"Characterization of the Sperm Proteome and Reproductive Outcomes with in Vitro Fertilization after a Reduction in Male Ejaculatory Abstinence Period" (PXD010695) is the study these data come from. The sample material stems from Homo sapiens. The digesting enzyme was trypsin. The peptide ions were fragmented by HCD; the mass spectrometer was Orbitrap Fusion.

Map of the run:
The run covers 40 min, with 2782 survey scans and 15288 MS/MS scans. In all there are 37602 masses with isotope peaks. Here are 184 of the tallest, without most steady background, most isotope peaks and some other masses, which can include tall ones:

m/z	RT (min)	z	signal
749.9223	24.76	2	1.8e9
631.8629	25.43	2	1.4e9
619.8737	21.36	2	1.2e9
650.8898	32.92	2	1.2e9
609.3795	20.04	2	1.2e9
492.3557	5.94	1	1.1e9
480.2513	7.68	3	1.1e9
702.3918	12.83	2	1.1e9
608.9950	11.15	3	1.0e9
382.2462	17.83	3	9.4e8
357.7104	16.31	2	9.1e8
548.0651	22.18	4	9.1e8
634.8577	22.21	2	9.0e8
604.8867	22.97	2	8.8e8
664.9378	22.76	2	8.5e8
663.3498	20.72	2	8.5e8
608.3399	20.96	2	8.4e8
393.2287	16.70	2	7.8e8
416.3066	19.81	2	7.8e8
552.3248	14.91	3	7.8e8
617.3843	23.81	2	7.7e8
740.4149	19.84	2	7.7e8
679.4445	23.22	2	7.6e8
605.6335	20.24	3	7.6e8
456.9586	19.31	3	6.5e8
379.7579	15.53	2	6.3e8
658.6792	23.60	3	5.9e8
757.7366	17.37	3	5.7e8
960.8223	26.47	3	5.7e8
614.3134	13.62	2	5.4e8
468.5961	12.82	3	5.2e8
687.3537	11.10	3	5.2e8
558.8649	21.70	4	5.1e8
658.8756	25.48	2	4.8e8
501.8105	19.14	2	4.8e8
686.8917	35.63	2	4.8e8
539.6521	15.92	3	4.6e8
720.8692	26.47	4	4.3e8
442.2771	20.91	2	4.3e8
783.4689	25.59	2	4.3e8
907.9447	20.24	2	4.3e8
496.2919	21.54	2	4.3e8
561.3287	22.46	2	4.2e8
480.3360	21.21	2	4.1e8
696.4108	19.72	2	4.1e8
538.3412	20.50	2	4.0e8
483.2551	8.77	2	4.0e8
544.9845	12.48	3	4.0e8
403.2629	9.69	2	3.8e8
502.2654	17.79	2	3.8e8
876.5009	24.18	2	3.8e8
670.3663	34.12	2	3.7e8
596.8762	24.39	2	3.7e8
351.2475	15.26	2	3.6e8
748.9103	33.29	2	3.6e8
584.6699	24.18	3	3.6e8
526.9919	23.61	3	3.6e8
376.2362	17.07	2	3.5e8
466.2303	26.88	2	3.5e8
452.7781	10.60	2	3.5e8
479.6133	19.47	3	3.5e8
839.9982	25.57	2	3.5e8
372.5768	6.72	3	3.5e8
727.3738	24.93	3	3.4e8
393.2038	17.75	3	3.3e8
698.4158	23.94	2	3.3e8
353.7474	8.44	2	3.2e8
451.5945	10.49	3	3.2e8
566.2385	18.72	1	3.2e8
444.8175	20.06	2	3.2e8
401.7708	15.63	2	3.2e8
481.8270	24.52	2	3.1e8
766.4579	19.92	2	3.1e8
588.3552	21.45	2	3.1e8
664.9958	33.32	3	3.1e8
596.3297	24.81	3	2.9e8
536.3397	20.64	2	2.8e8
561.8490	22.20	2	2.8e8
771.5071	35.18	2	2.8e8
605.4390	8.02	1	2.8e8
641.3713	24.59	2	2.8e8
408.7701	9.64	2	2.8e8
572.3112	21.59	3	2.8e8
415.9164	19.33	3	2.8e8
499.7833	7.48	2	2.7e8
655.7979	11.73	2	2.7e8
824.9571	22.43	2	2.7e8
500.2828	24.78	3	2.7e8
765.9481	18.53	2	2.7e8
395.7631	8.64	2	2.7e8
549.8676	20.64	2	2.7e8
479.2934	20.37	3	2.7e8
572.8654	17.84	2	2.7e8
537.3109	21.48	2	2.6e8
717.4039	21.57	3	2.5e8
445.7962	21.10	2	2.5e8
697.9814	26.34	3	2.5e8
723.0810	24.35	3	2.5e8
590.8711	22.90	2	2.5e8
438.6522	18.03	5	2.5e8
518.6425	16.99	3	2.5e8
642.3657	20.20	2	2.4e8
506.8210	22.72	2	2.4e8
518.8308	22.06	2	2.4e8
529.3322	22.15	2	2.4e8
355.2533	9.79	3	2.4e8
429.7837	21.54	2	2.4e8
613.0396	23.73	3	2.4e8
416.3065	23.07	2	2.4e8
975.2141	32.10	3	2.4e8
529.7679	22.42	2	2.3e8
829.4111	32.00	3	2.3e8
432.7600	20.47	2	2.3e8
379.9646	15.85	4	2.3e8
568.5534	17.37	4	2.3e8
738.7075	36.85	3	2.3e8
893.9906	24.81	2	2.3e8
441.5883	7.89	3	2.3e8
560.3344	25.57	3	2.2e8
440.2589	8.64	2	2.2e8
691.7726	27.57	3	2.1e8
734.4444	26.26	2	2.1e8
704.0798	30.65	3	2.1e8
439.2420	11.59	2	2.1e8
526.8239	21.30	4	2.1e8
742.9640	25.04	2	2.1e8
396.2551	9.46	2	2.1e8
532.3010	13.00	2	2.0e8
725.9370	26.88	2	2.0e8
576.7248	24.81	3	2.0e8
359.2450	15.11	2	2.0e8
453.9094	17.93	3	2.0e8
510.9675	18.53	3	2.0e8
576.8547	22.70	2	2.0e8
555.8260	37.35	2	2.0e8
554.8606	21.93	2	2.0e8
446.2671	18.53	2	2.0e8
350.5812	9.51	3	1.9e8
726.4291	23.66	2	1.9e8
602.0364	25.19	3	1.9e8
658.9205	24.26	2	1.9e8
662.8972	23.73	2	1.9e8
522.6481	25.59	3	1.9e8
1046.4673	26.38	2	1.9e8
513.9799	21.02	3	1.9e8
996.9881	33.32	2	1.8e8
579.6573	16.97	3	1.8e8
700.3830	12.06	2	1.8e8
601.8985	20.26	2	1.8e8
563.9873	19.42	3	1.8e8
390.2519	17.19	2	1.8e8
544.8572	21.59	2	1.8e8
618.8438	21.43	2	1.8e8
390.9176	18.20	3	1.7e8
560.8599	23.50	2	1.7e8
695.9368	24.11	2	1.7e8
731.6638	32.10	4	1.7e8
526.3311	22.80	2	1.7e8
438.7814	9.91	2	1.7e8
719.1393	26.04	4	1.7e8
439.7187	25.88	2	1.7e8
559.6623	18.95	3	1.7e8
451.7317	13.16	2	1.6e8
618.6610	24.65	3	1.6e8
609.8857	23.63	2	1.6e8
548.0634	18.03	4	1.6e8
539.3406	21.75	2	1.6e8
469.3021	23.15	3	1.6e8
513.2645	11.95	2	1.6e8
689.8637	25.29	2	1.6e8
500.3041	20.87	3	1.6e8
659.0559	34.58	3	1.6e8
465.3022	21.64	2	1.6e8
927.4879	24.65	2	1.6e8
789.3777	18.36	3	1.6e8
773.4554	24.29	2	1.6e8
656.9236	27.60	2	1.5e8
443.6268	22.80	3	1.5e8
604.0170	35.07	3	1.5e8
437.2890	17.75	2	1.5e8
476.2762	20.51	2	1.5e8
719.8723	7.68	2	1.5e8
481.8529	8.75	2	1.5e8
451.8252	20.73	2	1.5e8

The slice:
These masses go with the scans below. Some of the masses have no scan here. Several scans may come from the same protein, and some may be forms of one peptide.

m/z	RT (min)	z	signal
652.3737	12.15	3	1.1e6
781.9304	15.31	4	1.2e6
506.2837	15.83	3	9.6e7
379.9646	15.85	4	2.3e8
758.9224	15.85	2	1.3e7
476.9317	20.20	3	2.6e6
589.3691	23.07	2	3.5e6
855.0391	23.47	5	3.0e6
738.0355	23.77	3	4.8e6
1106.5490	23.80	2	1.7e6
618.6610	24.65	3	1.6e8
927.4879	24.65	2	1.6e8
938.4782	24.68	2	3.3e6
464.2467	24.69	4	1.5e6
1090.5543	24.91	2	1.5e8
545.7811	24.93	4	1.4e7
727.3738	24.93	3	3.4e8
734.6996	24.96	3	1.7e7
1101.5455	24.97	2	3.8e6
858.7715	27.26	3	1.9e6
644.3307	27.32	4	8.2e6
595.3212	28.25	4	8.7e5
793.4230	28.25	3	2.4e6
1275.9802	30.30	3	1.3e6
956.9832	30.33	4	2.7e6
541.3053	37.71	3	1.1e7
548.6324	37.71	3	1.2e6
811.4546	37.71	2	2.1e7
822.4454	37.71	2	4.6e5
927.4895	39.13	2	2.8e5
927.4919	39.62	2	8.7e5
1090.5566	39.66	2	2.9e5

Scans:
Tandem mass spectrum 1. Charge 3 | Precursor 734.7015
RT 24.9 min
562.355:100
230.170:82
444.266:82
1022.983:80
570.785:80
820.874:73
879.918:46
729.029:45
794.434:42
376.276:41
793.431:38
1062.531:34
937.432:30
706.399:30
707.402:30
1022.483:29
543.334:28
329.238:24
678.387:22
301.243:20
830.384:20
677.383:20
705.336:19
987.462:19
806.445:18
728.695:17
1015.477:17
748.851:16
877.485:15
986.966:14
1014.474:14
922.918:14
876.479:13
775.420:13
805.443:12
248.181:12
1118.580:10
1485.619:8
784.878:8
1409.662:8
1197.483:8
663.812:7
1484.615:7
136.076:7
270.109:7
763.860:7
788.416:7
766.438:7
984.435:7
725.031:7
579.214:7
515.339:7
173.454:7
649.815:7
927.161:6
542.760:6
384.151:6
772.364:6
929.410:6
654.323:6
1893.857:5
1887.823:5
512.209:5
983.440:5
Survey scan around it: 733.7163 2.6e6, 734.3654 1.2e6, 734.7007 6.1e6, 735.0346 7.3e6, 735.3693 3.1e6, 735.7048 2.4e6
What each peak is:
m/z 376.276: y1
m/z 562.355: y2
m/z 677.383: y3
m/z 805.443: y4
m/z 876.479: y5
m/z 1118.580: y7
m/z 1409.662: y10
m/z 705.336: y10++
m/z 748.851: y11++
m/z 830.384: y12++
m/z 879.918: y13++
m/z 937.432: y14++
m/z 329.238: b1
m/z 444.266: b2
m/z 543.334: b3
m/z 706.399: b4
m/z 793.431: b5
m/z 788.416: y4-NH3
m/z 775.420: b5-H2O
m/z 301.243: a1
m/z 515.339: a3
m/z 728.695: prec-H2O+++
m/z 729.029: prec-NH3+++
m/z 136.076: immonium Y
m/z 230.170: tag ion
m/z 877.485: y5 isotope
Sequence: [+229.1629]-VDVYSPGDNQAQDWK[+229.1629] plus a sodium ion in place of a proton (+21.982 Da), site not determined (confidence 90%)
From: A-kinase anchor protein 3 (AKAP3, O75969)

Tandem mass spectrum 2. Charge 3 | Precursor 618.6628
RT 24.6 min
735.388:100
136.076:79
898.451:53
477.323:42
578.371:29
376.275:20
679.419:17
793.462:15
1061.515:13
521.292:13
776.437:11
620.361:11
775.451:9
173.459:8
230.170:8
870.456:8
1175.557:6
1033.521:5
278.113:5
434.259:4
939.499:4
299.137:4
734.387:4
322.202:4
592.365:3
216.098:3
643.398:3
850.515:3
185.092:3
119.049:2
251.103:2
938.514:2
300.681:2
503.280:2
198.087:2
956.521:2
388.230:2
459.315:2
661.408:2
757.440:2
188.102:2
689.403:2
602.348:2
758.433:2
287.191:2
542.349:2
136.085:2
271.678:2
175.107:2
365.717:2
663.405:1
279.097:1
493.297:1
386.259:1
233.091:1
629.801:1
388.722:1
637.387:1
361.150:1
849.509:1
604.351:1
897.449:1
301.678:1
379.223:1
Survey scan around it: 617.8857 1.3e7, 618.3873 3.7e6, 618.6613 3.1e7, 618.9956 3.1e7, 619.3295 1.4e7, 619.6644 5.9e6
What each peak is:
m/z 376.275: y1
m/z 477.323: y2
m/z 578.371: y3
m/z 679.419: y4
m/z 793.462: y5
m/z 956.521: y6
m/z 287.191: b1
m/z 434.259: b2
m/z 521.292: b3
m/z 620.361: b4
m/z 735.388: b5
m/z 898.451: b6
m/z 1061.515: b7
m/z 1175.557: b8
m/z 459.315: y2-H2O
m/z 661.408: y4-H2O
m/z 775.451: y5-H2O
m/z 776.437: y5-NH3
m/z 388.230: y5-H2O++
m/z 388.722: y5-NH3++
m/z 938.514: y6-H2O
m/z 939.499: y6-NH3
m/z 503.280: b3-H2O
m/z 602.348: b4-H2O
m/z 493.297: a3
m/z 592.365: a4
m/z 870.456: a6
m/z 1033.521: a7
m/z 188.102: int. NT-CO
m/z 198.087: int. NT-H2O
m/z 216.098: int. NT
m/z 251.103: int. DY-CO
m/z 278.113: int. YN
m/z 279.097: int. DY
m/z 136.076: immonium Y
m/z 230.170: tag ion
Sequence: [+229.1629]-GFSVDYYNTTTK[+229.1629] (confidence 99%)
From: A-kinase anchor protein 3 (AKAP3, O75969)

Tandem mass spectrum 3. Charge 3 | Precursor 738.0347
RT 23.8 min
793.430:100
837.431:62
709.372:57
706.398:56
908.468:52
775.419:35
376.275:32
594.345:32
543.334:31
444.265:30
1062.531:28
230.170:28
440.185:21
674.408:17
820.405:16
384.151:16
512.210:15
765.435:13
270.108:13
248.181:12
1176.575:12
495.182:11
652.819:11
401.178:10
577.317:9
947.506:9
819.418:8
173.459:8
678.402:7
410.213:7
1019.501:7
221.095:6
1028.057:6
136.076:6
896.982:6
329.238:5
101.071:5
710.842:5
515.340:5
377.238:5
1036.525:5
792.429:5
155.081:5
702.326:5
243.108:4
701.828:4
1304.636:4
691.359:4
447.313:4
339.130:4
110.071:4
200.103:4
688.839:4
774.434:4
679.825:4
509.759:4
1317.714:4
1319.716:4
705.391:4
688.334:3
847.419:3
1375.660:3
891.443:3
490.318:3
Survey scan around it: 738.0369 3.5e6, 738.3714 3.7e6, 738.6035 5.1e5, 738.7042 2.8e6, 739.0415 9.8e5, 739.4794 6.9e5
Compared with scan 1, this peptide measures about 10.00 Da heavier. Shared peaks include scan 1's b1, b2, b3, b4, b5 and y1.
What each peak is:
m/z 376.275: y1
m/z 594.345: y2
m/z 709.372: y3
m/z 837.431: y4
m/z 908.468: y5
m/z 1036.525: y6
m/z 329.238: b1
m/z 444.265: b2
m/z 543.334: b3
m/z 706.398: b4
m/z 793.430: b5
m/z 947.506: b7
m/z 1062.531: b8
m/z 1176.575: b9
m/z 1304.636: b10
m/z 1375.660: b11
m/z 577.317: y2-NH3
m/z 691.359: y3-H2O
m/z 819.418: y4-H2O
m/z 820.405: y4-NH3
m/z 410.213: y4-H2O++
m/z 891.443: y5-NH3
m/z 1019.501: y6-NH3
m/z 509.759: y6-H2O++
m/z 701.828: y10-NH3++
m/z 775.419: b5-H2O
m/z 515.340: a3
m/z 678.402: a4
m/z 765.435: a5
m/z 155.081: int. PG
m/z 200.103: int. QA
m/z 243.108: int. NQ
m/z 270.108: int. PGD
m/z 384.151: int. PGDN
m/z 512.210: int. PGDNQ
m/z 101.071: immonium Q
m/z 136.076: immonium Y
m/z 230.170: tag ion
m/z 702.326: y10-NH3++ isotope
Sequence: [+229.1629]-VDVYSPGDNQAQDW[+31.9898]K[+229.1629] (confidence 90%)
From: A-kinase anchor protein 3 (AKAP3, O75969)

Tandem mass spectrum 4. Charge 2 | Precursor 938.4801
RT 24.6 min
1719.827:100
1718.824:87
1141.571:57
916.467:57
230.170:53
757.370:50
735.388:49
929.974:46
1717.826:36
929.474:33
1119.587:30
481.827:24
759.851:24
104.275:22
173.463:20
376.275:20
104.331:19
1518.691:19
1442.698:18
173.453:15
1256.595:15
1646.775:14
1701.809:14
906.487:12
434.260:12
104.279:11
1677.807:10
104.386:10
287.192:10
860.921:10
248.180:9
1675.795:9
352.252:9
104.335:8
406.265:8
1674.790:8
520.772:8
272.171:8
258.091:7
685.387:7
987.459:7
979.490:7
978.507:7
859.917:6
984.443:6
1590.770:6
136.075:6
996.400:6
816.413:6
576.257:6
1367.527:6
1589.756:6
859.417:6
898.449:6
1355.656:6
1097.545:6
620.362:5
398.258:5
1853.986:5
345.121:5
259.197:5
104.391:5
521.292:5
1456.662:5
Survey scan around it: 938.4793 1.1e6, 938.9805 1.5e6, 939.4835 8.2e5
What each peak is: no ion series assigned
Sequence: none found

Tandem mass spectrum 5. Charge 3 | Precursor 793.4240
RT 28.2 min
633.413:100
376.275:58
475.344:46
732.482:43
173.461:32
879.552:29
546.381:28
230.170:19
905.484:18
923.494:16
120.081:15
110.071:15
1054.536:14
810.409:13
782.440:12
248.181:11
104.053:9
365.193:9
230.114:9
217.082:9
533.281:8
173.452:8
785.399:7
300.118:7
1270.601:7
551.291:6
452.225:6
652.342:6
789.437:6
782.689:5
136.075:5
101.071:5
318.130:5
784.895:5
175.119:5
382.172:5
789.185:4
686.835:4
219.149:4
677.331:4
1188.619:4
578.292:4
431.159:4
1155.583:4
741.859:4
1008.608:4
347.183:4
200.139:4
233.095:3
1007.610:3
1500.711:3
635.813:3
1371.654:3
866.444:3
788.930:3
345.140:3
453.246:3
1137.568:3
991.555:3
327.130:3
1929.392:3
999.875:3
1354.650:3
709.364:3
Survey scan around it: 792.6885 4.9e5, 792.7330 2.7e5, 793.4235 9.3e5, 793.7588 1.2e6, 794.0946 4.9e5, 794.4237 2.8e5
What each peak is:
m/z 376.275: y1
m/z 475.344: y2
m/z 546.381: y3
m/z 633.413: y4
m/z 732.482: y5
m/z 879.552: y6
m/z 1007.610: y7
m/z 365.193: b3
m/z 452.225: b4
m/z 551.291: b5
m/z 652.342: b6
m/z 709.364: b7
m/z 810.409: b8
m/z 923.494: b9
m/z 1054.536: b10
m/z 1155.583: b11
m/z 578.292: b11++
m/z 1270.601: b12
m/z 635.813: b12++
m/z 1371.654: b13
m/z 347.183: b3-H2O
m/z 533.281: b5-H2O
m/z 905.484: b9-H2O
m/z 453.246: b9-H2O++
m/z 1137.568: b11-H2O
m/z 677.331: b13-H2O++
m/z 200.139: a2
m/z 217.082: int. TD
m/z 230.114: int. TQ
m/z 233.095: int. MT
m/z 300.118: int. TDT-H2O
m/z 318.130: int. TDT
m/z 327.130: int. DTQ-H2O
m/z 345.140: int. DTQ
m/z 101.071: immonium Q
m/z 104.053: immonium M
m/z 110.071: immonium H
m/z 120.081: immonium F
m/z 230.170: tag ion
m/z 1008.608: y7 isotope
Sequence: NLHSVTGTLMTDTQFVSAVK[+229.1629] (confidence 99%)
From: A-kinase anchor protein 3 (AKAP3, O75969)

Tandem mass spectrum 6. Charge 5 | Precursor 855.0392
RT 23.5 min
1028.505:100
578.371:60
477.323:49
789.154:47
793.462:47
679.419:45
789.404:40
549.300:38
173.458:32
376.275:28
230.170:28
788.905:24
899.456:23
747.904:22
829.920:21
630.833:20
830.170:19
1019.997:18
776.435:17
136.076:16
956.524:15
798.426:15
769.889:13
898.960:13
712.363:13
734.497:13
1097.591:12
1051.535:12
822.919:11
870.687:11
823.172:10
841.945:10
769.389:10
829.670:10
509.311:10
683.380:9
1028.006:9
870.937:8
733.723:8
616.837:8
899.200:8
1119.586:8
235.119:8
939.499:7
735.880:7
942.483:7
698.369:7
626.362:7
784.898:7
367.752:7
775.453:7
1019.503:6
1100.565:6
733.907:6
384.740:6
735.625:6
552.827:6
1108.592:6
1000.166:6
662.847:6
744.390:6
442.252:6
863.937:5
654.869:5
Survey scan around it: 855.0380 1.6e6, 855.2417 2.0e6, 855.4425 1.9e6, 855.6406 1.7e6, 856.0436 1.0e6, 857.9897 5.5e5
Relative to scan 2, this peptide measures about 2417.19 Da heavier. The peaks in common include that scan's y1, y2, y3, y4, y5 and y6.
What each peak is:
m/z 376.275: y1
m/z 477.323: y2
m/z 578.371: y3
m/z 679.419: y4
m/z 793.462: y5
m/z 956.524: y6
m/z 1119.586: y7
m/z 1108.592: y15++
m/z 734.497: b2
m/z 367.752: b2++
m/z 509.311: b5++
m/z 552.827: b6++
m/z 626.362: b7++
m/z 654.869: b8++
m/z 683.380: b9++
m/z 747.904: b10++
m/z 798.426: b11++
m/z 841.945: b12++
m/z 898.960: b13++
m/z 942.483: b14++
m/z 1028.505: b16++
m/z 1051.535: b24+++
m/z 775.453: y5-H2O
m/z 776.435: y5-NH3
m/z 939.499: y6-NH3
m/z 1019.503: b16-H2O++
m/z 1019.997: b16-NH3++
m/z 235.119: int. PH
m/z 136.076: immonium Y
m/z 230.170: tag ion
m/z 899.456: b13++ isotope
Sequence: [+229.1629]-FK[+229.1629]PGESFGGETSNSGDPHK[+229.1629]GFSVDYYNTTTK[+229.1629] (confidence 99%)
From: A-kinase anchor protein 3 (AKAP3, O75969)

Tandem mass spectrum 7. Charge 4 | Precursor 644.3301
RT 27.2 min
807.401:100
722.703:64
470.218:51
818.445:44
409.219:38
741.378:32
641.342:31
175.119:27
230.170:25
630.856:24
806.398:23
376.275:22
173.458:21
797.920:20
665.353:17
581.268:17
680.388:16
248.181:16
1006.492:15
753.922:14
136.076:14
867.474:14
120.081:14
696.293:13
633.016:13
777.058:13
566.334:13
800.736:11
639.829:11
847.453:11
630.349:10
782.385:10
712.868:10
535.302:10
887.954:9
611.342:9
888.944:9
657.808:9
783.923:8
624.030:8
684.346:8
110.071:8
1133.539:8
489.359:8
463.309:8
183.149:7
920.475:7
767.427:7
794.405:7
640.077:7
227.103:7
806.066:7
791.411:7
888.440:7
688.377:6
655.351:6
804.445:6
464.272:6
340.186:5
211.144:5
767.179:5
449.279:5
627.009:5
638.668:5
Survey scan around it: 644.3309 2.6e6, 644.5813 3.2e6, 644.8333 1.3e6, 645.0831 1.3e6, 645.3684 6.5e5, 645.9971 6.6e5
What each peak is:
m/z 175.119: y1
m/z 409.219: y3
m/z 581.268: y5
m/z 696.293: y6
m/z 470.218: y8++
m/z 657.808: y11++
m/z 464.272: b2
m/z 611.342: b3
m/z 566.334: b5++
m/z 630.856: b6++
m/z 680.388: b7++
m/z 753.922: b8++
m/z 818.445: b9++
m/z 627.009: b11+++
m/z 665.353: b12+++
m/z 722.703: b14+++
m/z 777.058: b15+++
m/z 800.736: b16+++
m/z 639.829: prec-H2O++++
m/z 640.077: prec-NH3++++
m/z 120.081: immonium F
m/z 136.076: immonium Y
m/z 230.170: tag ion
Sequence: [+229.1629]-SFFYK[+229.1629]EVFESRN[+0.9840]GDYAR (confidence 99%)
From: A-kinase anchor protein 3 (AKAP3, O75969)

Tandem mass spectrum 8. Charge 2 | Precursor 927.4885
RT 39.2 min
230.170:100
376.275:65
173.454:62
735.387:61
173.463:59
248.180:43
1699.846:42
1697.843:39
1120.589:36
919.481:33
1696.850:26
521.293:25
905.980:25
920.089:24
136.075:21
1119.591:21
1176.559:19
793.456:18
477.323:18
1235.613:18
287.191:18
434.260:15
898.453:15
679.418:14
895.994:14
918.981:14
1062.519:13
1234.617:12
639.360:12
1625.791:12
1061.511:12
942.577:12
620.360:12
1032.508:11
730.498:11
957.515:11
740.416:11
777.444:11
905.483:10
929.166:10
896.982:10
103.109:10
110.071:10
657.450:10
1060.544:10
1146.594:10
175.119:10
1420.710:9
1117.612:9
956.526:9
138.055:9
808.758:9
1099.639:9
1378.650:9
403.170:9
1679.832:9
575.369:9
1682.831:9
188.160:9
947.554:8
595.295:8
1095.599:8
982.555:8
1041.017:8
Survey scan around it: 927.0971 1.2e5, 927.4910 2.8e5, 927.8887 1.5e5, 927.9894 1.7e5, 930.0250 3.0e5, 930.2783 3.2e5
The same neutral mass as scan 2, at another charge, but 15 min later. Recurring here: that scan's b5, b6, b7, y1, y2, y4, y5 and y6.
What each peak is:
m/z 376.275: y1
m/z 477.323: y2
m/z 679.418: y4
m/z 793.456: y5
m/z 956.526: y6
m/z 1119.591: y7
m/z 1234.617: y8
m/z 1420.710: y10
m/z 287.191: b1
m/z 434.260: b2
m/z 521.293: b3
m/z 620.360: b4
m/z 735.387: b5
m/z 898.453: b6
m/z 1061.511: b7
m/z 918.981: prec-NH3++
m/z 136.075: immonium Y
m/z 230.170: tag ion
m/z 1062.519: b7 isotope
m/z 1235.613: y8 isotope
Sequence: [+229.1629]-GFSVDYYNTTTK[+229.1629] (confidence 99%)
From: A-kinase anchor protein 3 (AKAP3, O75969)

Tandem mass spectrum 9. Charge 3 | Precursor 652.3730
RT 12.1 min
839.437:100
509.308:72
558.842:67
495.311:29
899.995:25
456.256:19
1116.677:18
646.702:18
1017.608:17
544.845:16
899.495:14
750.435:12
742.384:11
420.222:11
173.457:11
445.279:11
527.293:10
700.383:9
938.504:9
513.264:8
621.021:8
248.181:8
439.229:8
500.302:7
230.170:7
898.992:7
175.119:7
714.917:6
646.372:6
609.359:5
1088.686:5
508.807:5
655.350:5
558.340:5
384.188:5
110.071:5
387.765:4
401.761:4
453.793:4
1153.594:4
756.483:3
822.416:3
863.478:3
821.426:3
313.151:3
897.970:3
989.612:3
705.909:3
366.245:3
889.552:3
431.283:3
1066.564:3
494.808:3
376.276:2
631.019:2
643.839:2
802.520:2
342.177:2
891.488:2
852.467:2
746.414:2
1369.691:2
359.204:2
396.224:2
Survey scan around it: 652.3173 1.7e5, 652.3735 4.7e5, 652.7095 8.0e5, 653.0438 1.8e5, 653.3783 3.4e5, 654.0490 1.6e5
What each peak is:
m/z 175.119: y1
m/z 359.204: y3
m/z 456.256: y4
m/z 527.293: y5
m/z 655.350: y6
m/z 742.384: y7
m/z 839.437: y8
m/z 420.222: y8++
m/z 938.504: y9
m/z 1066.564: y10
m/z 1153.594: y11
m/z 366.245: b3++
m/z 802.520: b4
m/z 401.761: b4++
m/z 889.552: b5
m/z 445.279: b5++
m/z 1017.608: b6
m/z 509.308: b6++
m/z 1116.677: b7
m/z 558.842: b7++
m/z 714.917: b10++
m/z 750.435: b11++
m/z 342.177: y3-NH3
m/z 439.229: y4-NH3
m/z 821.426: y8-H2O
m/z 822.416: y8-NH3
m/z 500.302: b6-H2O++
m/z 705.909: b10-H2O++
m/z 989.612: a6
m/z 1088.686: a7
m/z 646.372: prec-H2O+++
m/z 646.702: prec-NH3+++
m/z 313.151: int. PSQ
m/z 384.188: int. PSQA
m/z 230.170: tag ion
Sequence: [+229.1629]-K[+229.1629]GSASQVPSQAPPSR (confidence 99%)
From: Ubiquitin carboxyl-terminal hydrolase 2 (USP2, O75604)

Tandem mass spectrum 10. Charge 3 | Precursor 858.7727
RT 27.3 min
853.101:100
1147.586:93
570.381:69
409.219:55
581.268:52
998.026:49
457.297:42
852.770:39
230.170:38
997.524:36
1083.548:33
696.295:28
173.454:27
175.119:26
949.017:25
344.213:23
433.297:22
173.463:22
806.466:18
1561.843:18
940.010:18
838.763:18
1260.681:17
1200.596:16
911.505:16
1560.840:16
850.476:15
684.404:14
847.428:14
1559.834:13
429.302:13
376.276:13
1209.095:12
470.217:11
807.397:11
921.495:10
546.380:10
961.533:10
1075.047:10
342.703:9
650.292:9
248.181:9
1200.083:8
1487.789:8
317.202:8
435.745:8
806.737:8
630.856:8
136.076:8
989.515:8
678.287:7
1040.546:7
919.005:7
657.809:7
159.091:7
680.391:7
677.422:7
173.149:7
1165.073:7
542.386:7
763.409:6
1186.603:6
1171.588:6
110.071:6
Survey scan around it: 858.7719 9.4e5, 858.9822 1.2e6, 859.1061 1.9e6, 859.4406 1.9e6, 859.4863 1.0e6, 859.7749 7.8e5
Same neutral mass as scan 7, in a different charge state and at about the same time. Shared peaks include that scan's b6++, b7++, y1, y3, y5, y6, y8++ and y11++.
What each peak is:
m/z 175.119: y1
m/z 409.219: y3
m/z 581.268: y5
m/z 696.295: y6
m/z 470.217: y8++
m/z 657.809: y11++
m/z 317.202: b1
m/z 630.856: b6++
m/z 680.391: b7++
m/z 940.010: b11++
m/z 997.524: b12++
m/z 1083.548: b14++
m/z 1165.073: b15++
m/z 1200.596: b16++
m/z 678.287: y6-H2O
m/z 852.770: prec-H2O+++
m/z 853.101: prec-NH3+++
m/z 136.076: immonium Y
m/z 230.170: tag ion
m/z 998.026: b12++ isotope
Sequence: [+229.1629]-SFFYK[+229.1629]EVFESRN[+0.9840]GDYAR (confidence 99%)
From: A-kinase anchor protein 3 (AKAP3, O75969)

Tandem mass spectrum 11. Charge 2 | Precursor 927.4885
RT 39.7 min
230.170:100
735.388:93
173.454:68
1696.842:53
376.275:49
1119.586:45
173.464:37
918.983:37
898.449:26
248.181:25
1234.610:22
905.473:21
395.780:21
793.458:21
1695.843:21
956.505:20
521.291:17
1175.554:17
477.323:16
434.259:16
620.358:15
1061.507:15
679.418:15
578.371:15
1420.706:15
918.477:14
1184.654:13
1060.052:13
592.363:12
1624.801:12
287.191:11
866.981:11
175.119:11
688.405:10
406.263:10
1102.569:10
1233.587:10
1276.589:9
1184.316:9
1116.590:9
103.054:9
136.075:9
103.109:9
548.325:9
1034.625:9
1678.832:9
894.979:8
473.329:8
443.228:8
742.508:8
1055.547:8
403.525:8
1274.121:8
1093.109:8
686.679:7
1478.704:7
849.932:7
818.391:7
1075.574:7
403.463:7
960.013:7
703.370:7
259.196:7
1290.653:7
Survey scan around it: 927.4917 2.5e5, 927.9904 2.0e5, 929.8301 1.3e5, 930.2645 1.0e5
The same precursor as scan 8. The peaks in common include scan 8's b7, y1, y2, y4, y5, y7, y8 and y10.
What each peak is:
m/z 376.275: y1
m/z 477.323: y2
m/z 578.371: y3
m/z 679.418: y4
m/z 793.458: y5
m/z 1119.586: y7
m/z 1234.610: y8
m/z 1420.706: y10
m/z 287.191: b1
m/z 434.259: b2
m/z 521.291: b3
m/z 620.358: b4
m/z 735.388: b5
m/z 898.449: b6
m/z 1061.507: b7
m/z 1175.554: b8
m/z 1478.704: b11
m/z 1102.569: y7-NH3
m/z 259.196: a1
m/z 406.263: a2
m/z 592.363: a4
m/z 918.477: prec-H2O++
m/z 136.075: immonium Y
m/z 230.170: tag ion
Sequence: [+229.1629]-GFSVDYYNTTTK[+229.1629] (confidence 99%)
From: A-kinase anchor protein 3 (AKAP3, O75969)

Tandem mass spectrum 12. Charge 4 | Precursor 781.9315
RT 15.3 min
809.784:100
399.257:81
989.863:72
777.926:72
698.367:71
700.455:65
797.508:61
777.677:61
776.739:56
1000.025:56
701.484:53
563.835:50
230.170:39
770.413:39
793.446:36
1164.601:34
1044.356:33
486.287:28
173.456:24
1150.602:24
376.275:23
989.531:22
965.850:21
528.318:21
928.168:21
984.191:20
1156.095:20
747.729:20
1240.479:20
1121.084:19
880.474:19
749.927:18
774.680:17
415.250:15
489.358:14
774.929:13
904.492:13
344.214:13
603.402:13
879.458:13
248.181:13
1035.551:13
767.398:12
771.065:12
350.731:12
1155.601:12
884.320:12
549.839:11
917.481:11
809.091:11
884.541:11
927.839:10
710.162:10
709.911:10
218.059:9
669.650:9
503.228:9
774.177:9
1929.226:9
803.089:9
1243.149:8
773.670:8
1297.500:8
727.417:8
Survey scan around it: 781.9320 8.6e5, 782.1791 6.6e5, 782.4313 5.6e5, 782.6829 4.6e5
What each peak is:
m/z 376.275: y1
m/z 489.358: y2
m/z 603.402: y3
m/z 700.455: y4
m/z 350.731: y4++
m/z 797.508: y5
m/z 399.257: y5++
m/z 884.541: y6
m/z 793.446: y13++
m/z 1000.025: y18++
m/z 1035.551: y19++
m/z 809.784: y20+++
m/z 880.474: y22+++
m/z 927.839: y24+++
m/z 344.214: b1
m/z 415.250: b2
m/z 486.287: b3
m/z 698.367: b5
m/z 528.318: b6++
m/z 563.835: b7++
m/z 770.413: b12++
m/z 1121.084: b19++
m/z 747.729: b19+++
m/z 1164.601: b20++
m/z 776.739: b20+++
m/z 809.091: b21+++
m/z 1155.601: b20-H2O++
m/z 1156.095: b20-NH3++
m/z 777.677: prec-NH3++++
m/z 230.170: tag ion
m/z 777.926: prec-NH3++++ isotope
m/z 928.168: y24+++ isotope
Sequence: [+229.1629]-NAAPDK[+229.1629]APGSGDRVSGSSQSPPNLK[+229.1629] (confidence 99%)
From: A-kinase anchor protein 3 (AKAP3, O75969)

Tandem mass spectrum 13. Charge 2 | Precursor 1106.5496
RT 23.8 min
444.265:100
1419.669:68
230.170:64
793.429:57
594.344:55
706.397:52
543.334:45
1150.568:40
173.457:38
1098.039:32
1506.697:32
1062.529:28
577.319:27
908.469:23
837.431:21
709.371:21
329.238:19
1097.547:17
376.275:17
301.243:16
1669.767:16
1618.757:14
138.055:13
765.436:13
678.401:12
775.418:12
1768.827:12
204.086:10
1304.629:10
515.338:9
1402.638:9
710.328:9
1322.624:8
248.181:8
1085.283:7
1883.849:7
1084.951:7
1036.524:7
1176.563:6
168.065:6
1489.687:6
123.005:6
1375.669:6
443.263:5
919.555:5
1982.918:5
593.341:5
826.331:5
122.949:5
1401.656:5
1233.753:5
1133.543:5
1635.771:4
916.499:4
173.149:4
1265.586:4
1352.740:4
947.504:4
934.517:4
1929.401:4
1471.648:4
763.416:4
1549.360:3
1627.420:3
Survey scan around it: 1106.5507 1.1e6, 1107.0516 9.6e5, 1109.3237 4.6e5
The same neutral mass as scan 3, in a different charge state and at about the same time. The peaks in common include that scan's b10, b11, y1, y2, y3, y4, y5 and y6.
What each peak is:
m/z 376.275: y1
m/z 594.344: y2
m/z 709.371: y3
m/z 837.431: y4
m/z 908.469: y5
m/z 1036.524: y6
m/z 1150.568: y7
m/z 1265.586: y8
m/z 1322.624: y9
m/z 1419.669: y10
m/z 1506.697: y11
m/z 1669.767: y12
m/z 1768.827: y13
m/z 1883.849: y14
m/z 329.238: b1
m/z 444.265: b2
m/z 543.334: b3
m/z 706.397: b4
m/z 793.429: b5
m/z 947.504: b7
m/z 1062.529: b8
m/z 1176.563: b9
m/z 1304.629: b10
m/z 1375.669: b11
m/z 1618.757: b13
m/z 577.319: y2-NH3
m/z 1133.543: y7-NH3
m/z 1401.656: y10-H2O
m/z 1402.638: y10-NH3
m/z 1489.687: y11-NH3
m/z 775.418: b5-H2O
m/z 301.243: a1
m/z 515.338: a3
m/z 678.401: a4
m/z 765.436: a5
m/z 1097.547: prec-H2O++
m/z 1098.039: prec-NH3++
m/z 230.170: tag ion
Sequence: [+229.1629]-VDVYSPGDNQAQDW[+31.9898]K[+229.1629] (confidence 90%)
From: A-kinase anchor protein 3 (AKAP3, O75969)

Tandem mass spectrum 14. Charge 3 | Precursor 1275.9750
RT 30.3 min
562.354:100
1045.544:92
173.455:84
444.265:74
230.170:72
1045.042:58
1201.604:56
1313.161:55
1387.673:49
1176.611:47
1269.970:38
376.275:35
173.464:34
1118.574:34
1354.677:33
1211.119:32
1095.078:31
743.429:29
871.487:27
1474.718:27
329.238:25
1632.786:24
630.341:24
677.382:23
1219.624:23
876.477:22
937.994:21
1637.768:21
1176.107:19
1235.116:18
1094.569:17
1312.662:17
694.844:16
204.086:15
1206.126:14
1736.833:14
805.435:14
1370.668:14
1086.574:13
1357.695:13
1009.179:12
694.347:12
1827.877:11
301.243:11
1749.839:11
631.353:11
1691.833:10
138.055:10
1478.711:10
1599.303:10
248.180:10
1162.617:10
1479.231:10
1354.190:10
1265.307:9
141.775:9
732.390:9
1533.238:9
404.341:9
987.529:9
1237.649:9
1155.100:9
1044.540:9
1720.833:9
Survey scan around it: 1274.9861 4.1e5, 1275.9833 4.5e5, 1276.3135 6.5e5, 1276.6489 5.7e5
What each peak is:
m/z 376.275: y1
m/z 562.354: y2
m/z 677.382: y3
m/z 805.435: y4
m/z 876.477: y5
m/z 1118.574: y7
m/z 1387.673: y10
m/z 694.347: y10++
m/z 1474.718: y11
m/z 1637.768: y12
m/z 1736.833: y13
m/z 1312.662: y19++
m/z 329.238: b1
m/z 444.265: b2
m/z 630.341: b3
m/z 743.429: b4
m/z 871.487: b5
m/z 1086.574: b7
m/z 1201.604: b8
m/z 1357.695: b10
m/z 937.994: b12++
m/z 987.529: b13++
m/z 1045.042: b14++
m/z 1094.569: b15++
m/z 1176.107: b16++
m/z 1219.624: b17++
m/z 1533.238: y23-NH3++
m/z 1211.119: b17-NH3++
m/z 301.243: a1
m/z 1269.970: prec-NH3+++
m/z 732.390: int. C[+57.0215]K[+229.1629]VD
m/z 230.170: tag ion
m/z 694.844: y10++ isotope
m/z 1045.544: b14++ isotope
m/z 1095.078: b15++ isotope
m/z 1176.611: b16++ isotope
m/z 1313.161: y19++ isotope
Sequence: [+229.1629]-VDWLQSQN[+0.9840]GVC[+57.0215]K[+229.1629]VDVYSPGDNQAQDWK[+229.1629] selected as M+1 (confidence 90%)
From: A-kinase anchor protein 3 (AKAP3, O75969)

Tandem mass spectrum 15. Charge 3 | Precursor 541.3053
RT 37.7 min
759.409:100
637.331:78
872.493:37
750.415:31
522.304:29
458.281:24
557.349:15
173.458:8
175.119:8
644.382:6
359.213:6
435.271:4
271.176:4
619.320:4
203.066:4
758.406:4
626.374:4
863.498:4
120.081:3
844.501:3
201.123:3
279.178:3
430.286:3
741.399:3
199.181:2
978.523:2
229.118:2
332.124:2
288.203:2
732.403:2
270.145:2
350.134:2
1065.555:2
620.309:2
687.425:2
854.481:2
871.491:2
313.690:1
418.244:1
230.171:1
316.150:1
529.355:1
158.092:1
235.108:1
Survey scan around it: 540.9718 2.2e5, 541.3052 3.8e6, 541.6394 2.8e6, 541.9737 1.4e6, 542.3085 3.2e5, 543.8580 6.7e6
What each peak is:
m/z 175.119: y1
m/z 288.203: y2
m/z 435.271: y3
m/z 522.304: y4
m/z 637.331: y5
m/z 750.415: y6
m/z 863.498: y7
m/z 978.523: y8
m/z 1065.555: y9
m/z 359.213: b1
m/z 458.281: b2
m/z 557.349: b3
m/z 644.382: b4
m/z 759.409: b5
m/z 872.493: b6
m/z 158.092: y1-NH3
m/z 271.176: y2-NH3
m/z 418.244: y3-NH3
m/z 619.320: y5-H2O
m/z 620.309: y5-NH3
m/z 732.403: y6-H2O
m/z 626.374: b4-H2O
m/z 741.399: b5-H2O
m/z 854.481: b6-H2O
m/z 430.286: a2
m/z 529.355: a3
m/z 844.501: a6
m/z 201.123: int. DL-CO
m/z 203.066: int. SD
m/z 229.118: int. DL
m/z 235.108: int. SF
m/z 316.150: int. SDL
m/z 332.124: int. DSF-H2O
m/z 350.134: int. DSF
m/z 120.081: immonium F
m/z 230.171: tag ion
Sequence: [+229.1629]-EVVSDLIDSFLR (confidence 99%)
From: A-kinase anchor protein 3 (AKAP3, O75969)

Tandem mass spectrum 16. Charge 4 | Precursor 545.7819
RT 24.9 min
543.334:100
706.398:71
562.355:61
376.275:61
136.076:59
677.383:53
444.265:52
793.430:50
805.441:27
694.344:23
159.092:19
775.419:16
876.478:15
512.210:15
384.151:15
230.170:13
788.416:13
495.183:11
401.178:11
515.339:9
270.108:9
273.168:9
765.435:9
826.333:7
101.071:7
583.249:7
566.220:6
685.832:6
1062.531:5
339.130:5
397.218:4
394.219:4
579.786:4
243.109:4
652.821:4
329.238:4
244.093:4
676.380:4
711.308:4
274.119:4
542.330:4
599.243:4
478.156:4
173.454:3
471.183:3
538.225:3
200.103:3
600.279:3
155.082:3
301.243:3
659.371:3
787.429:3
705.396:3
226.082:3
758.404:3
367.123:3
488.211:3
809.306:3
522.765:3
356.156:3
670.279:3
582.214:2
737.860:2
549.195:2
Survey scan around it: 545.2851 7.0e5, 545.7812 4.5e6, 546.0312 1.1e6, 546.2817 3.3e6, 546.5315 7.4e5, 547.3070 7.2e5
Compared with scan 1, the neutral mass is about 21.98 Da lighter. Shared peaks include that scan's b3, b4, b5, y1, y2, y3, y4 and y5. Shifted by that mass, divided by the ion's charge: that scan's y10++ to 694.344, y11++ to 737.860.
What each peak is:
m/z 376.275: y1
m/z 562.355: y2
m/z 677.383: y3
m/z 805.441: y4
m/z 876.478: y5
m/z 694.344: y10++
m/z 737.860: y11++
m/z 329.238: b1
m/z 444.265: b2
m/z 543.334: b3
m/z 706.398: b4
m/z 793.430: b5
m/z 1062.531: b8
m/z 273.168: y2-NH3++
m/z 659.371: y3-H2O
m/z 787.429: y4-H2O
m/z 788.416: y4-NH3
m/z 394.219: y4-H2O++
m/z 685.832: y10-NH3++
m/z 775.419: b5-H2O
m/z 301.243: a1
m/z 515.339: a3
m/z 765.435: a5
m/z 155.082: int. PG
m/z 200.103: int. QA
m/z 243.109: int. NQ
m/z 244.093: int. QD
m/z 270.108: int. PGD
m/z 384.151: int. PGDN
m/z 512.210: int. PGDNQ
m/z 583.249: int. PGDNQA
m/z 101.071: immonium Q
m/z 136.076: immonium Y
m/z 159.092: immonium W
m/z 230.170: tag ion
Sequence: [+229.1629]-VDVYSPGDNQAQDWK[+229.1629] (confidence 99%)
From: A-kinase anchor protein 3 (AKAP3, O75969)

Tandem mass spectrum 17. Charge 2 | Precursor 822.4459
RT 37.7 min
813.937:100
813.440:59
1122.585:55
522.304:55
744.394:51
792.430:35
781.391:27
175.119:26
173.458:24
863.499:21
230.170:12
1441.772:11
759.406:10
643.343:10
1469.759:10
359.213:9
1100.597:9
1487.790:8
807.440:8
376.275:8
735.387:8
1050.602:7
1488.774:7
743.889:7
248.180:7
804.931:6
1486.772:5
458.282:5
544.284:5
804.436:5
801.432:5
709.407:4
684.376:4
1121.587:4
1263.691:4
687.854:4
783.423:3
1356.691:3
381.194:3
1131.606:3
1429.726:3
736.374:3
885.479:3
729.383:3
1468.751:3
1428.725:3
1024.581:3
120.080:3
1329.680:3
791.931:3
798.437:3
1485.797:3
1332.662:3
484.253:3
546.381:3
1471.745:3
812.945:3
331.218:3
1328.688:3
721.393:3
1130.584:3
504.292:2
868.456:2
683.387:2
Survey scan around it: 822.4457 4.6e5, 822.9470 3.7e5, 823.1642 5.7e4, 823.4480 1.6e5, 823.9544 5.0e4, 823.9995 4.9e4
Relative to scan 15, the neutral mass is about 21.98 Da heavier. Recurring here: that scan's b1, b2, y1, y4 and y7. Shifted by that mass: that scan's b5 to 781.391.
What each peak is:
m/z 175.119: y1
m/z 522.304: y4
m/z 863.499: y7
m/z 643.343: y11++
m/z 359.213: b1
m/z 458.282: b2
m/z 781.391: b5
m/z 1122.585: b8
m/z 1356.691: b10
m/z 1469.759: b11
m/z 504.292: y4-H2O
m/z 331.218: a1
m/z 1328.688: a10
m/z 1441.772: a11
m/z 813.440: prec-H2O++
m/z 813.937: prec-NH3++
m/z 120.080: immonium F
m/z 230.170: tag ion
m/z 1329.680: a10 isotope
Sequence: [+229.1629]-EVVSDLIDSFLR, carrying a sodium ion in place of a proton (+21.982 Da) at an undetermined site (confidence 90%)
From: A-kinase anchor protein 3 (AKAP3, O75969)

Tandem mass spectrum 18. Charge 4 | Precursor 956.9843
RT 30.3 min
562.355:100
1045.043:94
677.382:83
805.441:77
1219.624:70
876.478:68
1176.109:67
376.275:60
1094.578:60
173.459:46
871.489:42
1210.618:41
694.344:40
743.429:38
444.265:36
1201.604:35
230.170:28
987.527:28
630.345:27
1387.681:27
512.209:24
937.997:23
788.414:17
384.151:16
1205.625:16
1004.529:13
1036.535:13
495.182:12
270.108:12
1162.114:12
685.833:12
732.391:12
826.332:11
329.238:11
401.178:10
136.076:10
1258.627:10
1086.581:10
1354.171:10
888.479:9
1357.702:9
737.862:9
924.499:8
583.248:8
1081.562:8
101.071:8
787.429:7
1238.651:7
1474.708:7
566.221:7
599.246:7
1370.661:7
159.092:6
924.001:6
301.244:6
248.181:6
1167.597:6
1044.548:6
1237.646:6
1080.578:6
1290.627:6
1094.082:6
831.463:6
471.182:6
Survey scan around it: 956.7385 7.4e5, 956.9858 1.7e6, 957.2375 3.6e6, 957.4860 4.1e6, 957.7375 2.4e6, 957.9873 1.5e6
Against scan 16, this peptide measures about 1644.81 Da heavier. Shared peaks include scan 16's b2, y1, y2, y3, y4, y5, y10++ and y11++.
What each peak is:
m/z 376.275: y1
m/z 562.355: y2
m/z 677.382: y3
m/z 805.441: y4
m/z 876.478: y5
m/z 1004.529: y6
m/z 1290.627: y9
m/z 1387.681: y10
m/z 694.344: y10++
m/z 1474.708: y11
m/z 737.862: y11++
m/z 329.238: b1
m/z 444.265: b2
m/z 630.345: b3
m/z 743.429: b4
m/z 871.489: b5
m/z 1086.581: b7
m/z 1201.604: b8
m/z 1258.627: b9
m/z 1357.702: b10
m/z 937.997: b12++
m/z 987.527: b13++
m/z 1045.043: b14++
m/z 1094.578: b15++
m/z 1176.109: b16++
m/z 1219.624: b17++
m/z 1354.171: b20++
m/z 787.429: y4-H2O
m/z 788.414: y4-NH3
m/z 1370.661: y10-NH3
m/z 685.833: y10-NH3++
m/z 1036.535: b14-NH3++
m/z 1167.597: b16-NH3++
m/z 1210.618: b17-H2O++
m/z 301.244: a1
m/z 270.108: int. PGD
m/z 384.151: int. PGDN
m/z 512.209: int. PGDNQ
m/z 583.248: int. PGDNQA
m/z 732.391: int. C[+57.0215]K[+229.1629]VD
m/z 101.071: immonium Q
m/z 136.076: immonium Y
m/z 159.092: immonium W
m/z 230.170: tag ion
Sequence: [+229.1629]-VDWLQSQN[+0.9840]GVC[+57.0215]K[+229.1629]VDVYSPGDNQAQDWK[+229.1629] (confidence 98%)
From: A-kinase anchor protein 3 (AKAP3, O75969)

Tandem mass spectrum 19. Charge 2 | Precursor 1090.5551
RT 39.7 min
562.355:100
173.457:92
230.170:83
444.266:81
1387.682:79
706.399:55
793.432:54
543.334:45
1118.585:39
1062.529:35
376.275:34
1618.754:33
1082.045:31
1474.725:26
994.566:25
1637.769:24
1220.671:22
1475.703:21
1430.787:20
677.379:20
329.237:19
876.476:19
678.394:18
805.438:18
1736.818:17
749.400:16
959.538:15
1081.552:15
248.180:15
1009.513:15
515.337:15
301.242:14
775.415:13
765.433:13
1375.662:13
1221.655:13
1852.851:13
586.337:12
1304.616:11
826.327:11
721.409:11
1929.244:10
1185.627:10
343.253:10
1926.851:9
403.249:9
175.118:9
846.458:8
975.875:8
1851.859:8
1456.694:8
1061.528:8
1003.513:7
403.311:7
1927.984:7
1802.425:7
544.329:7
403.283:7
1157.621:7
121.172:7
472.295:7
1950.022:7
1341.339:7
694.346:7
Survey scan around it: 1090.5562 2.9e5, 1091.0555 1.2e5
Same neutral mass as scan 16, at another charge, but 15 min later. Recurring here: that scan's b5, b8, y1, y2, y3, y4, y5 and y10++.
What each peak is:
m/z 376.275: y1
m/z 562.355: y2
m/z 677.379: y3
m/z 805.438: y4
m/z 876.476: y5
m/z 1118.585: y7
m/z 1387.682: y10
m/z 694.346: y10++
m/z 1474.725: y11
m/z 1637.769: y12
m/z 1736.818: y13
m/z 1851.859: y14
m/z 329.237: b1
m/z 444.266: b2
m/z 543.334: b3
m/z 706.399: b4
m/z 793.432: b5
m/z 1062.529: b8
m/z 1304.616: b10
m/z 1375.662: b11
m/z 1618.754: b13
m/z 1456.694: y11-H2O
m/z 775.415: b5-H2O
m/z 301.242: a1
m/z 515.337: a3
m/z 765.433: a5
m/z 1081.552: prec-H2O++
m/z 1082.045: prec-NH3++
m/z 230.170: tag ion
m/z 1852.851: y14 isotope
Sequence: [+229.1629]-VDVYSPGDNQAQDWK[+229.1629] (confidence 99%)
From: A-kinase anchor protein 3 (AKAP3, O75969)

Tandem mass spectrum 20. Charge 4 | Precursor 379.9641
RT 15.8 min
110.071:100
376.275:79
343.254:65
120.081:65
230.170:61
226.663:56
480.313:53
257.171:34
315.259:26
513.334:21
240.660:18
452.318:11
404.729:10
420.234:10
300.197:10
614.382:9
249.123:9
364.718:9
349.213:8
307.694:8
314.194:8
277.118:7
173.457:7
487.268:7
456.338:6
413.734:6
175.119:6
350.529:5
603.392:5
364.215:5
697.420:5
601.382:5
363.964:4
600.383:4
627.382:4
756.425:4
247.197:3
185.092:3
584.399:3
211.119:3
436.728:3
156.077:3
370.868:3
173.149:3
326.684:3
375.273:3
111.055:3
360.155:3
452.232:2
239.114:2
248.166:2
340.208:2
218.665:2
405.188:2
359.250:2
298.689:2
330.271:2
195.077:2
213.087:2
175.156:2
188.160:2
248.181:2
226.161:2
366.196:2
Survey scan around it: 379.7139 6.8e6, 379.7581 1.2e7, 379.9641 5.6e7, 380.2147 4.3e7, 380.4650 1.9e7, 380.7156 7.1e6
What each peak is:
m/z 376.275: y1
m/z 513.334: y2
m/z 257.171: y2++
m/z 614.382: y3
m/z 307.694: y3++
m/z 343.254: b1
m/z 480.313: b2
m/z 240.660: b2++
m/z 627.382: b3
m/z 314.194: b3++
m/z 756.425: b4
m/z 452.232: b5++
m/z 359.250: y1-NH3
m/z 298.689: y3-H2O++
m/z 697.420: y4-CH4SO
m/z 436.728: y5-H2O++
m/z 315.259: a1
m/z 452.318: a2
m/z 363.964: prec-CH4SO++++
m/z 211.119: int. TH-CO
m/z 239.114: int. TH
m/z 249.123: int. FE-CO
m/z 277.118: int. FE
m/z 110.071: immonium H
m/z 120.081: immonium F
m/z 230.170: tag ion
m/z 364.215: prec-CH4SO++++ isotope
Sequence: [+229.1629]-LHFEM[+15.9949]THK[+229.1629] (confidence 99%)
From: A-kinase anchor protein 3 (AKAP3, O75969)

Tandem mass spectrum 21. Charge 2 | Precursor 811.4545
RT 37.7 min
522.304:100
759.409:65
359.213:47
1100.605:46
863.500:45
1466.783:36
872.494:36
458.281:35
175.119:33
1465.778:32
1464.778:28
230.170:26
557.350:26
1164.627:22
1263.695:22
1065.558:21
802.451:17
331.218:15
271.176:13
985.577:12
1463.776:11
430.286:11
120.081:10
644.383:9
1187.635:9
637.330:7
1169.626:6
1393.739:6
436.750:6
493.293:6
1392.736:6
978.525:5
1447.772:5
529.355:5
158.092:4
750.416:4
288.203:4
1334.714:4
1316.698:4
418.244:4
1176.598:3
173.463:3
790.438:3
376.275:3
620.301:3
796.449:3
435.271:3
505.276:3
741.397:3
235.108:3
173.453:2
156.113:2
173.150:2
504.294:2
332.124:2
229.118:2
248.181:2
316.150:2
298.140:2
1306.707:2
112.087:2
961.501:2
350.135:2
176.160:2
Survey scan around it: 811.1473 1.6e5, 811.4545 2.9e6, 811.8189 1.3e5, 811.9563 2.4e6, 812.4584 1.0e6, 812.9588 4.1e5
Same neutral mass as scan 15, in a different charge state and at about the same time. Shared peaks include scan 15's y2, y3, y4, y5, y6, y7, y8 and y9.
What each peak is:
m/z 175.119: y1
m/z 288.203: y2
m/z 435.271: y3
m/z 522.304: y4
m/z 637.330: y5
m/z 750.416: y6
m/z 863.500: y7
m/z 978.525: y8
m/z 1065.558: y9
m/z 1164.627: y10
m/z 1263.695: y11
m/z 359.213: b1
m/z 458.281: b2
m/z 557.350: b3
m/z 644.383: b4
m/z 759.409: b5
m/z 872.494: b6
m/z 985.577: b7
m/z 1100.605: b8
m/z 1187.635: b9
m/z 1334.714: b10
m/z 158.092: y1-NH3
m/z 271.176: y2-NH3
m/z 418.244: y3-NH3
m/z 504.294: y4-H2O
m/z 505.276: y4-NH3
m/z 620.301: y5-NH3
m/z 961.501: y8-NH3
m/z 741.397: b5-H2O
m/z 1169.626: b9-H2O
m/z 1316.698: b10-H2O
m/z 331.218: a1
m/z 430.286: a2
m/z 529.355: a3
m/z 1306.707: a10
m/z 802.451: prec-H2O++
m/z 229.118: int. DL
m/z 235.108: int. SF
m/z 298.140: int. SDL-H2O
m/z 316.150: int. SDL
m/z 332.124: int. DSF-H2O
m/z 350.135: int. DSF
m/z 112.087: immonium R-NH3
m/z 120.081: immonium F
m/z 230.170: tag ion
Sequence: [+229.1629]-EVVSDLIDSFLR (confidence 99%)
From: A-kinase anchor protein 3 (AKAP3, O75969)

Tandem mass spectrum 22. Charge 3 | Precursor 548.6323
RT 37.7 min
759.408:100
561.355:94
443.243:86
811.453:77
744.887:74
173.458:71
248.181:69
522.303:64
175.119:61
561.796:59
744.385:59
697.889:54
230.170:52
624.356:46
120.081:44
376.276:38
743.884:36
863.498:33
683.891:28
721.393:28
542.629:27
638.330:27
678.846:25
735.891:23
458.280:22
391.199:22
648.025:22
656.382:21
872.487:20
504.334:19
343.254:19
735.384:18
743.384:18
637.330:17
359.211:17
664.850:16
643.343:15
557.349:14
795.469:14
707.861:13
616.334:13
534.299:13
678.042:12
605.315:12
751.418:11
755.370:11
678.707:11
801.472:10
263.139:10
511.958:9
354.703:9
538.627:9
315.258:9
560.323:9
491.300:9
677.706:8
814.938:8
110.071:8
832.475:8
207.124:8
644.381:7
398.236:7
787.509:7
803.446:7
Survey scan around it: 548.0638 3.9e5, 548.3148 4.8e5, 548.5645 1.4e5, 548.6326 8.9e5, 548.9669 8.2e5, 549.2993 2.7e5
The same neutral mass as scan 17, in a different charge state and at about the same time. A modification may sit on another residue here, which would move the fragments between the two sites. The peaks in common include that scan's b1, b2, y1, y4 and y11++.
What each peak is:
m/z 175.119: y1
m/z 522.303: y4
m/z 443.243: y7++
m/z 643.343: y11++
m/z 359.211: b1
m/z 458.280: b2
m/z 557.349: b3
m/z 644.381: b4
m/z 759.408: b5
m/z 872.487: b6
m/z 755.370: y6-NH3
m/z 542.629: prec-H2O+++
m/z 120.081: immonium F
m/z 230.170: tag ion
Sequence: [+229.1629]-EVVSDLIDSFLR + a sodium ion in place of a proton (+21.982 Da) (site open) (confidence 90%)
From: A-kinase anchor protein 3 (AKAP3, O75969)

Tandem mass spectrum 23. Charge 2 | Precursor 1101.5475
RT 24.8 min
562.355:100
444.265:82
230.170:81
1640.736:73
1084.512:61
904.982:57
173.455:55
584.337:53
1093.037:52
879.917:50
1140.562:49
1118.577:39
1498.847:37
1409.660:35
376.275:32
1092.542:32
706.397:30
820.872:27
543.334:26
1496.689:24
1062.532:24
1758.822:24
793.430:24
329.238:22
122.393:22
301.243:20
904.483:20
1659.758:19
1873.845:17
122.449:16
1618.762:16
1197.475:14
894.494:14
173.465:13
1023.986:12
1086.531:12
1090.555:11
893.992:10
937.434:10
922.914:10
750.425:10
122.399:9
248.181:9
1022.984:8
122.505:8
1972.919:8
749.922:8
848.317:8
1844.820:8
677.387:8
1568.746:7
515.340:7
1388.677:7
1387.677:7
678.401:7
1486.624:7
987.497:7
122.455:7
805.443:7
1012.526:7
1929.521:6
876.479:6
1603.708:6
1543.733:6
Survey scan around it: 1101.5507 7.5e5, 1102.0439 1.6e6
The same neutral mass as scan 1, in a different charge state and at about the same time. Recurring here: scan 1's y2, y3, y4, y5, y7, y10, y13++ and y14++.
What each peak is:
m/z 376.275: y1
m/z 562.355: y2
m/z 677.387: y3
m/z 805.443: y4
m/z 876.479: y5
m/z 1118.577: y7
m/z 1409.660: y10
m/z 1496.689: y11
m/z 1659.758: y12
m/z 1758.822: y13
m/z 879.917: y13++
m/z 1873.845: y14
m/z 937.434: y14++
m/z 329.238: b1
m/z 444.265: b2
m/z 543.334: b3
m/z 706.397: b4
m/z 793.430: b5
m/z 1084.512: b8
m/z 1640.736: b13
m/z 301.243: a1
m/z 515.340: a3
m/z 678.401: a4
m/z 1092.542: prec-H2O++
m/z 1093.037: prec-NH3++
m/z 230.170: tag ion
Sequence: [+229.1629]-VDVYSPGDNQAQDWK[+229.1629] plus a sodium ion in place of a proton (+21.982 Da), site not determined (confidence 90%)
From: A-kinase anchor protein 3 (AKAP3, O75969)

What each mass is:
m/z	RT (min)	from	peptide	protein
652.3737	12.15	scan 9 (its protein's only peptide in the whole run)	[+229.1629]-K[+229.1629]GSASQVPSQAPPSR	USP2 (rests on one peptide)
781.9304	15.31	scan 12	[+229.1629]-NAAPDK[+229.1629]APGSGDRVSGSSQSPPNLK[+229.1629]	AKAP3
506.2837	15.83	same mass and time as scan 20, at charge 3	[+229.1629]-LHFEM[+15.9949]THK[+229.1629]	AKAP3
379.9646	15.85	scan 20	[+229.1629]-LHFEM[+15.9949]THK[+229.1629]	AKAP3
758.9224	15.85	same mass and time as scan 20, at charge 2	[+229.1629]-LHFEM[+15.9949]THK[+229.1629]	AKAP3
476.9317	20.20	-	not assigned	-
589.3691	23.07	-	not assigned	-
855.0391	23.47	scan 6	[+229.1629]-FK[+229.1629]PGESFGGETSNSGDPHK[+229.1629]GFSVDYYNTTTK[+229.1629]	AKAP3
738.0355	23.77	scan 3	[+229.1629]-VDVYSPGDNQAQDW[+31.9898]K[+229.1629]	AKAP3
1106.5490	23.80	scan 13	[+229.1629]-VDVYSPGDNQAQDW[+31.9898]K[+229.1629]	AKAP3
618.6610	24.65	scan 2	[+229.1629]-GFSVDYYNTTTK[+229.1629]	AKAP3
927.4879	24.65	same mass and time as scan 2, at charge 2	[+229.1629]-GFSVDYYNTTTK[+229.1629]	AKAP3
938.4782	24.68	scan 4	not assigned	-
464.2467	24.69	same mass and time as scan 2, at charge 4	[+229.1629]-GFSVDYYNTTTK[+229.1629]	AKAP3
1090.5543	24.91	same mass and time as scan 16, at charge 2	[+229.1629]-VDVYSPGDNQAQDWK[+229.1629]	AKAP3
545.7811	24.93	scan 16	[+229.1629]-VDVYSPGDNQAQDWK[+229.1629]	AKAP3
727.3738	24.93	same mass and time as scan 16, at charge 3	[+229.1629]-VDVYSPGDNQAQDWK[+229.1629]	AKAP3
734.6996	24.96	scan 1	[+229.1629]-VDVYSPGDNQAQDWK[+229.1629] and a sodium ion in place of a proton (+21.982 Da), position not fixed by the fragments	AKAP3
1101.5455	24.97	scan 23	[+229.1629]-VDVYSPGDNQAQDWK[+229.1629] + a sodium ion in place of a proton (+21.982 Da) (site open)	AKAP3
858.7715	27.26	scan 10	[+229.1629]-SFFYK[+229.1629]EVFESRN[+0.9840]GDYAR	AKAP3
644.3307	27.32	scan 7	[+229.1629]-SFFYK[+229.1629]EVFESRN[+0.9840]GDYAR	AKAP3
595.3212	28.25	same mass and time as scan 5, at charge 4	NLHSVTGTLMTDTQFVSAVK[+229.1629]	AKAP3
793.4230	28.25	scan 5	NLHSVTGTLMTDTQFVSAVK[+229.1629]	AKAP3
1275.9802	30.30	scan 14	[+229.1629]-VDWLQSQN[+0.9840]GVC[+57.0215]K[+229.1629]VDVYSPGDNQAQDWK[+229.1629] selected as M+1	AKAP3
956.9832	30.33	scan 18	[+229.1629]-VDWLQSQN[+0.9840]GVC[+57.0215]K[+229.1629]VDVYSPGDNQAQDWK[+229.1629]	AKAP3
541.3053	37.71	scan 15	[+229.1629]-EVVSDLIDSFLR	AKAP3
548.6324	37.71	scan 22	[+229.1629]-EVVSDLIDSFLR and a sodium ion in place of a proton (+21.982 Da), position not fixed by the fragments	AKAP3
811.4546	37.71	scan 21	[+229.1629]-EVVSDLIDSFLR	AKAP3
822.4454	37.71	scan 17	[+229.1629]-EVVSDLIDSFLR with a sodium ion in place of a proton (+21.982 Da); the site is not settled	AKAP3
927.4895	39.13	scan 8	[+229.1629]-GFSVDYYNTTTK[+229.1629]	AKAP3
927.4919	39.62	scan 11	[+229.1629]-GFSVDYYNTTTK[+229.1629]	AKAP3
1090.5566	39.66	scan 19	[+229.1629]-VDVYSPGDNQAQDWK[+229.1629]	AKAP3

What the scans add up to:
- Scans 1, 2, 3, 5, 6, 7, 8, 10, 11, 12, 13, 14, 15, 16, 17, 18, 19, 20, 21, 22 and 23: 9 peptides of A-kinase anchor protein 3 (AKAP3, O75969). These scans cover residues 5-31, 61-91, 97-104, 189-213, 239-255 and 328-359 of its 853 residues.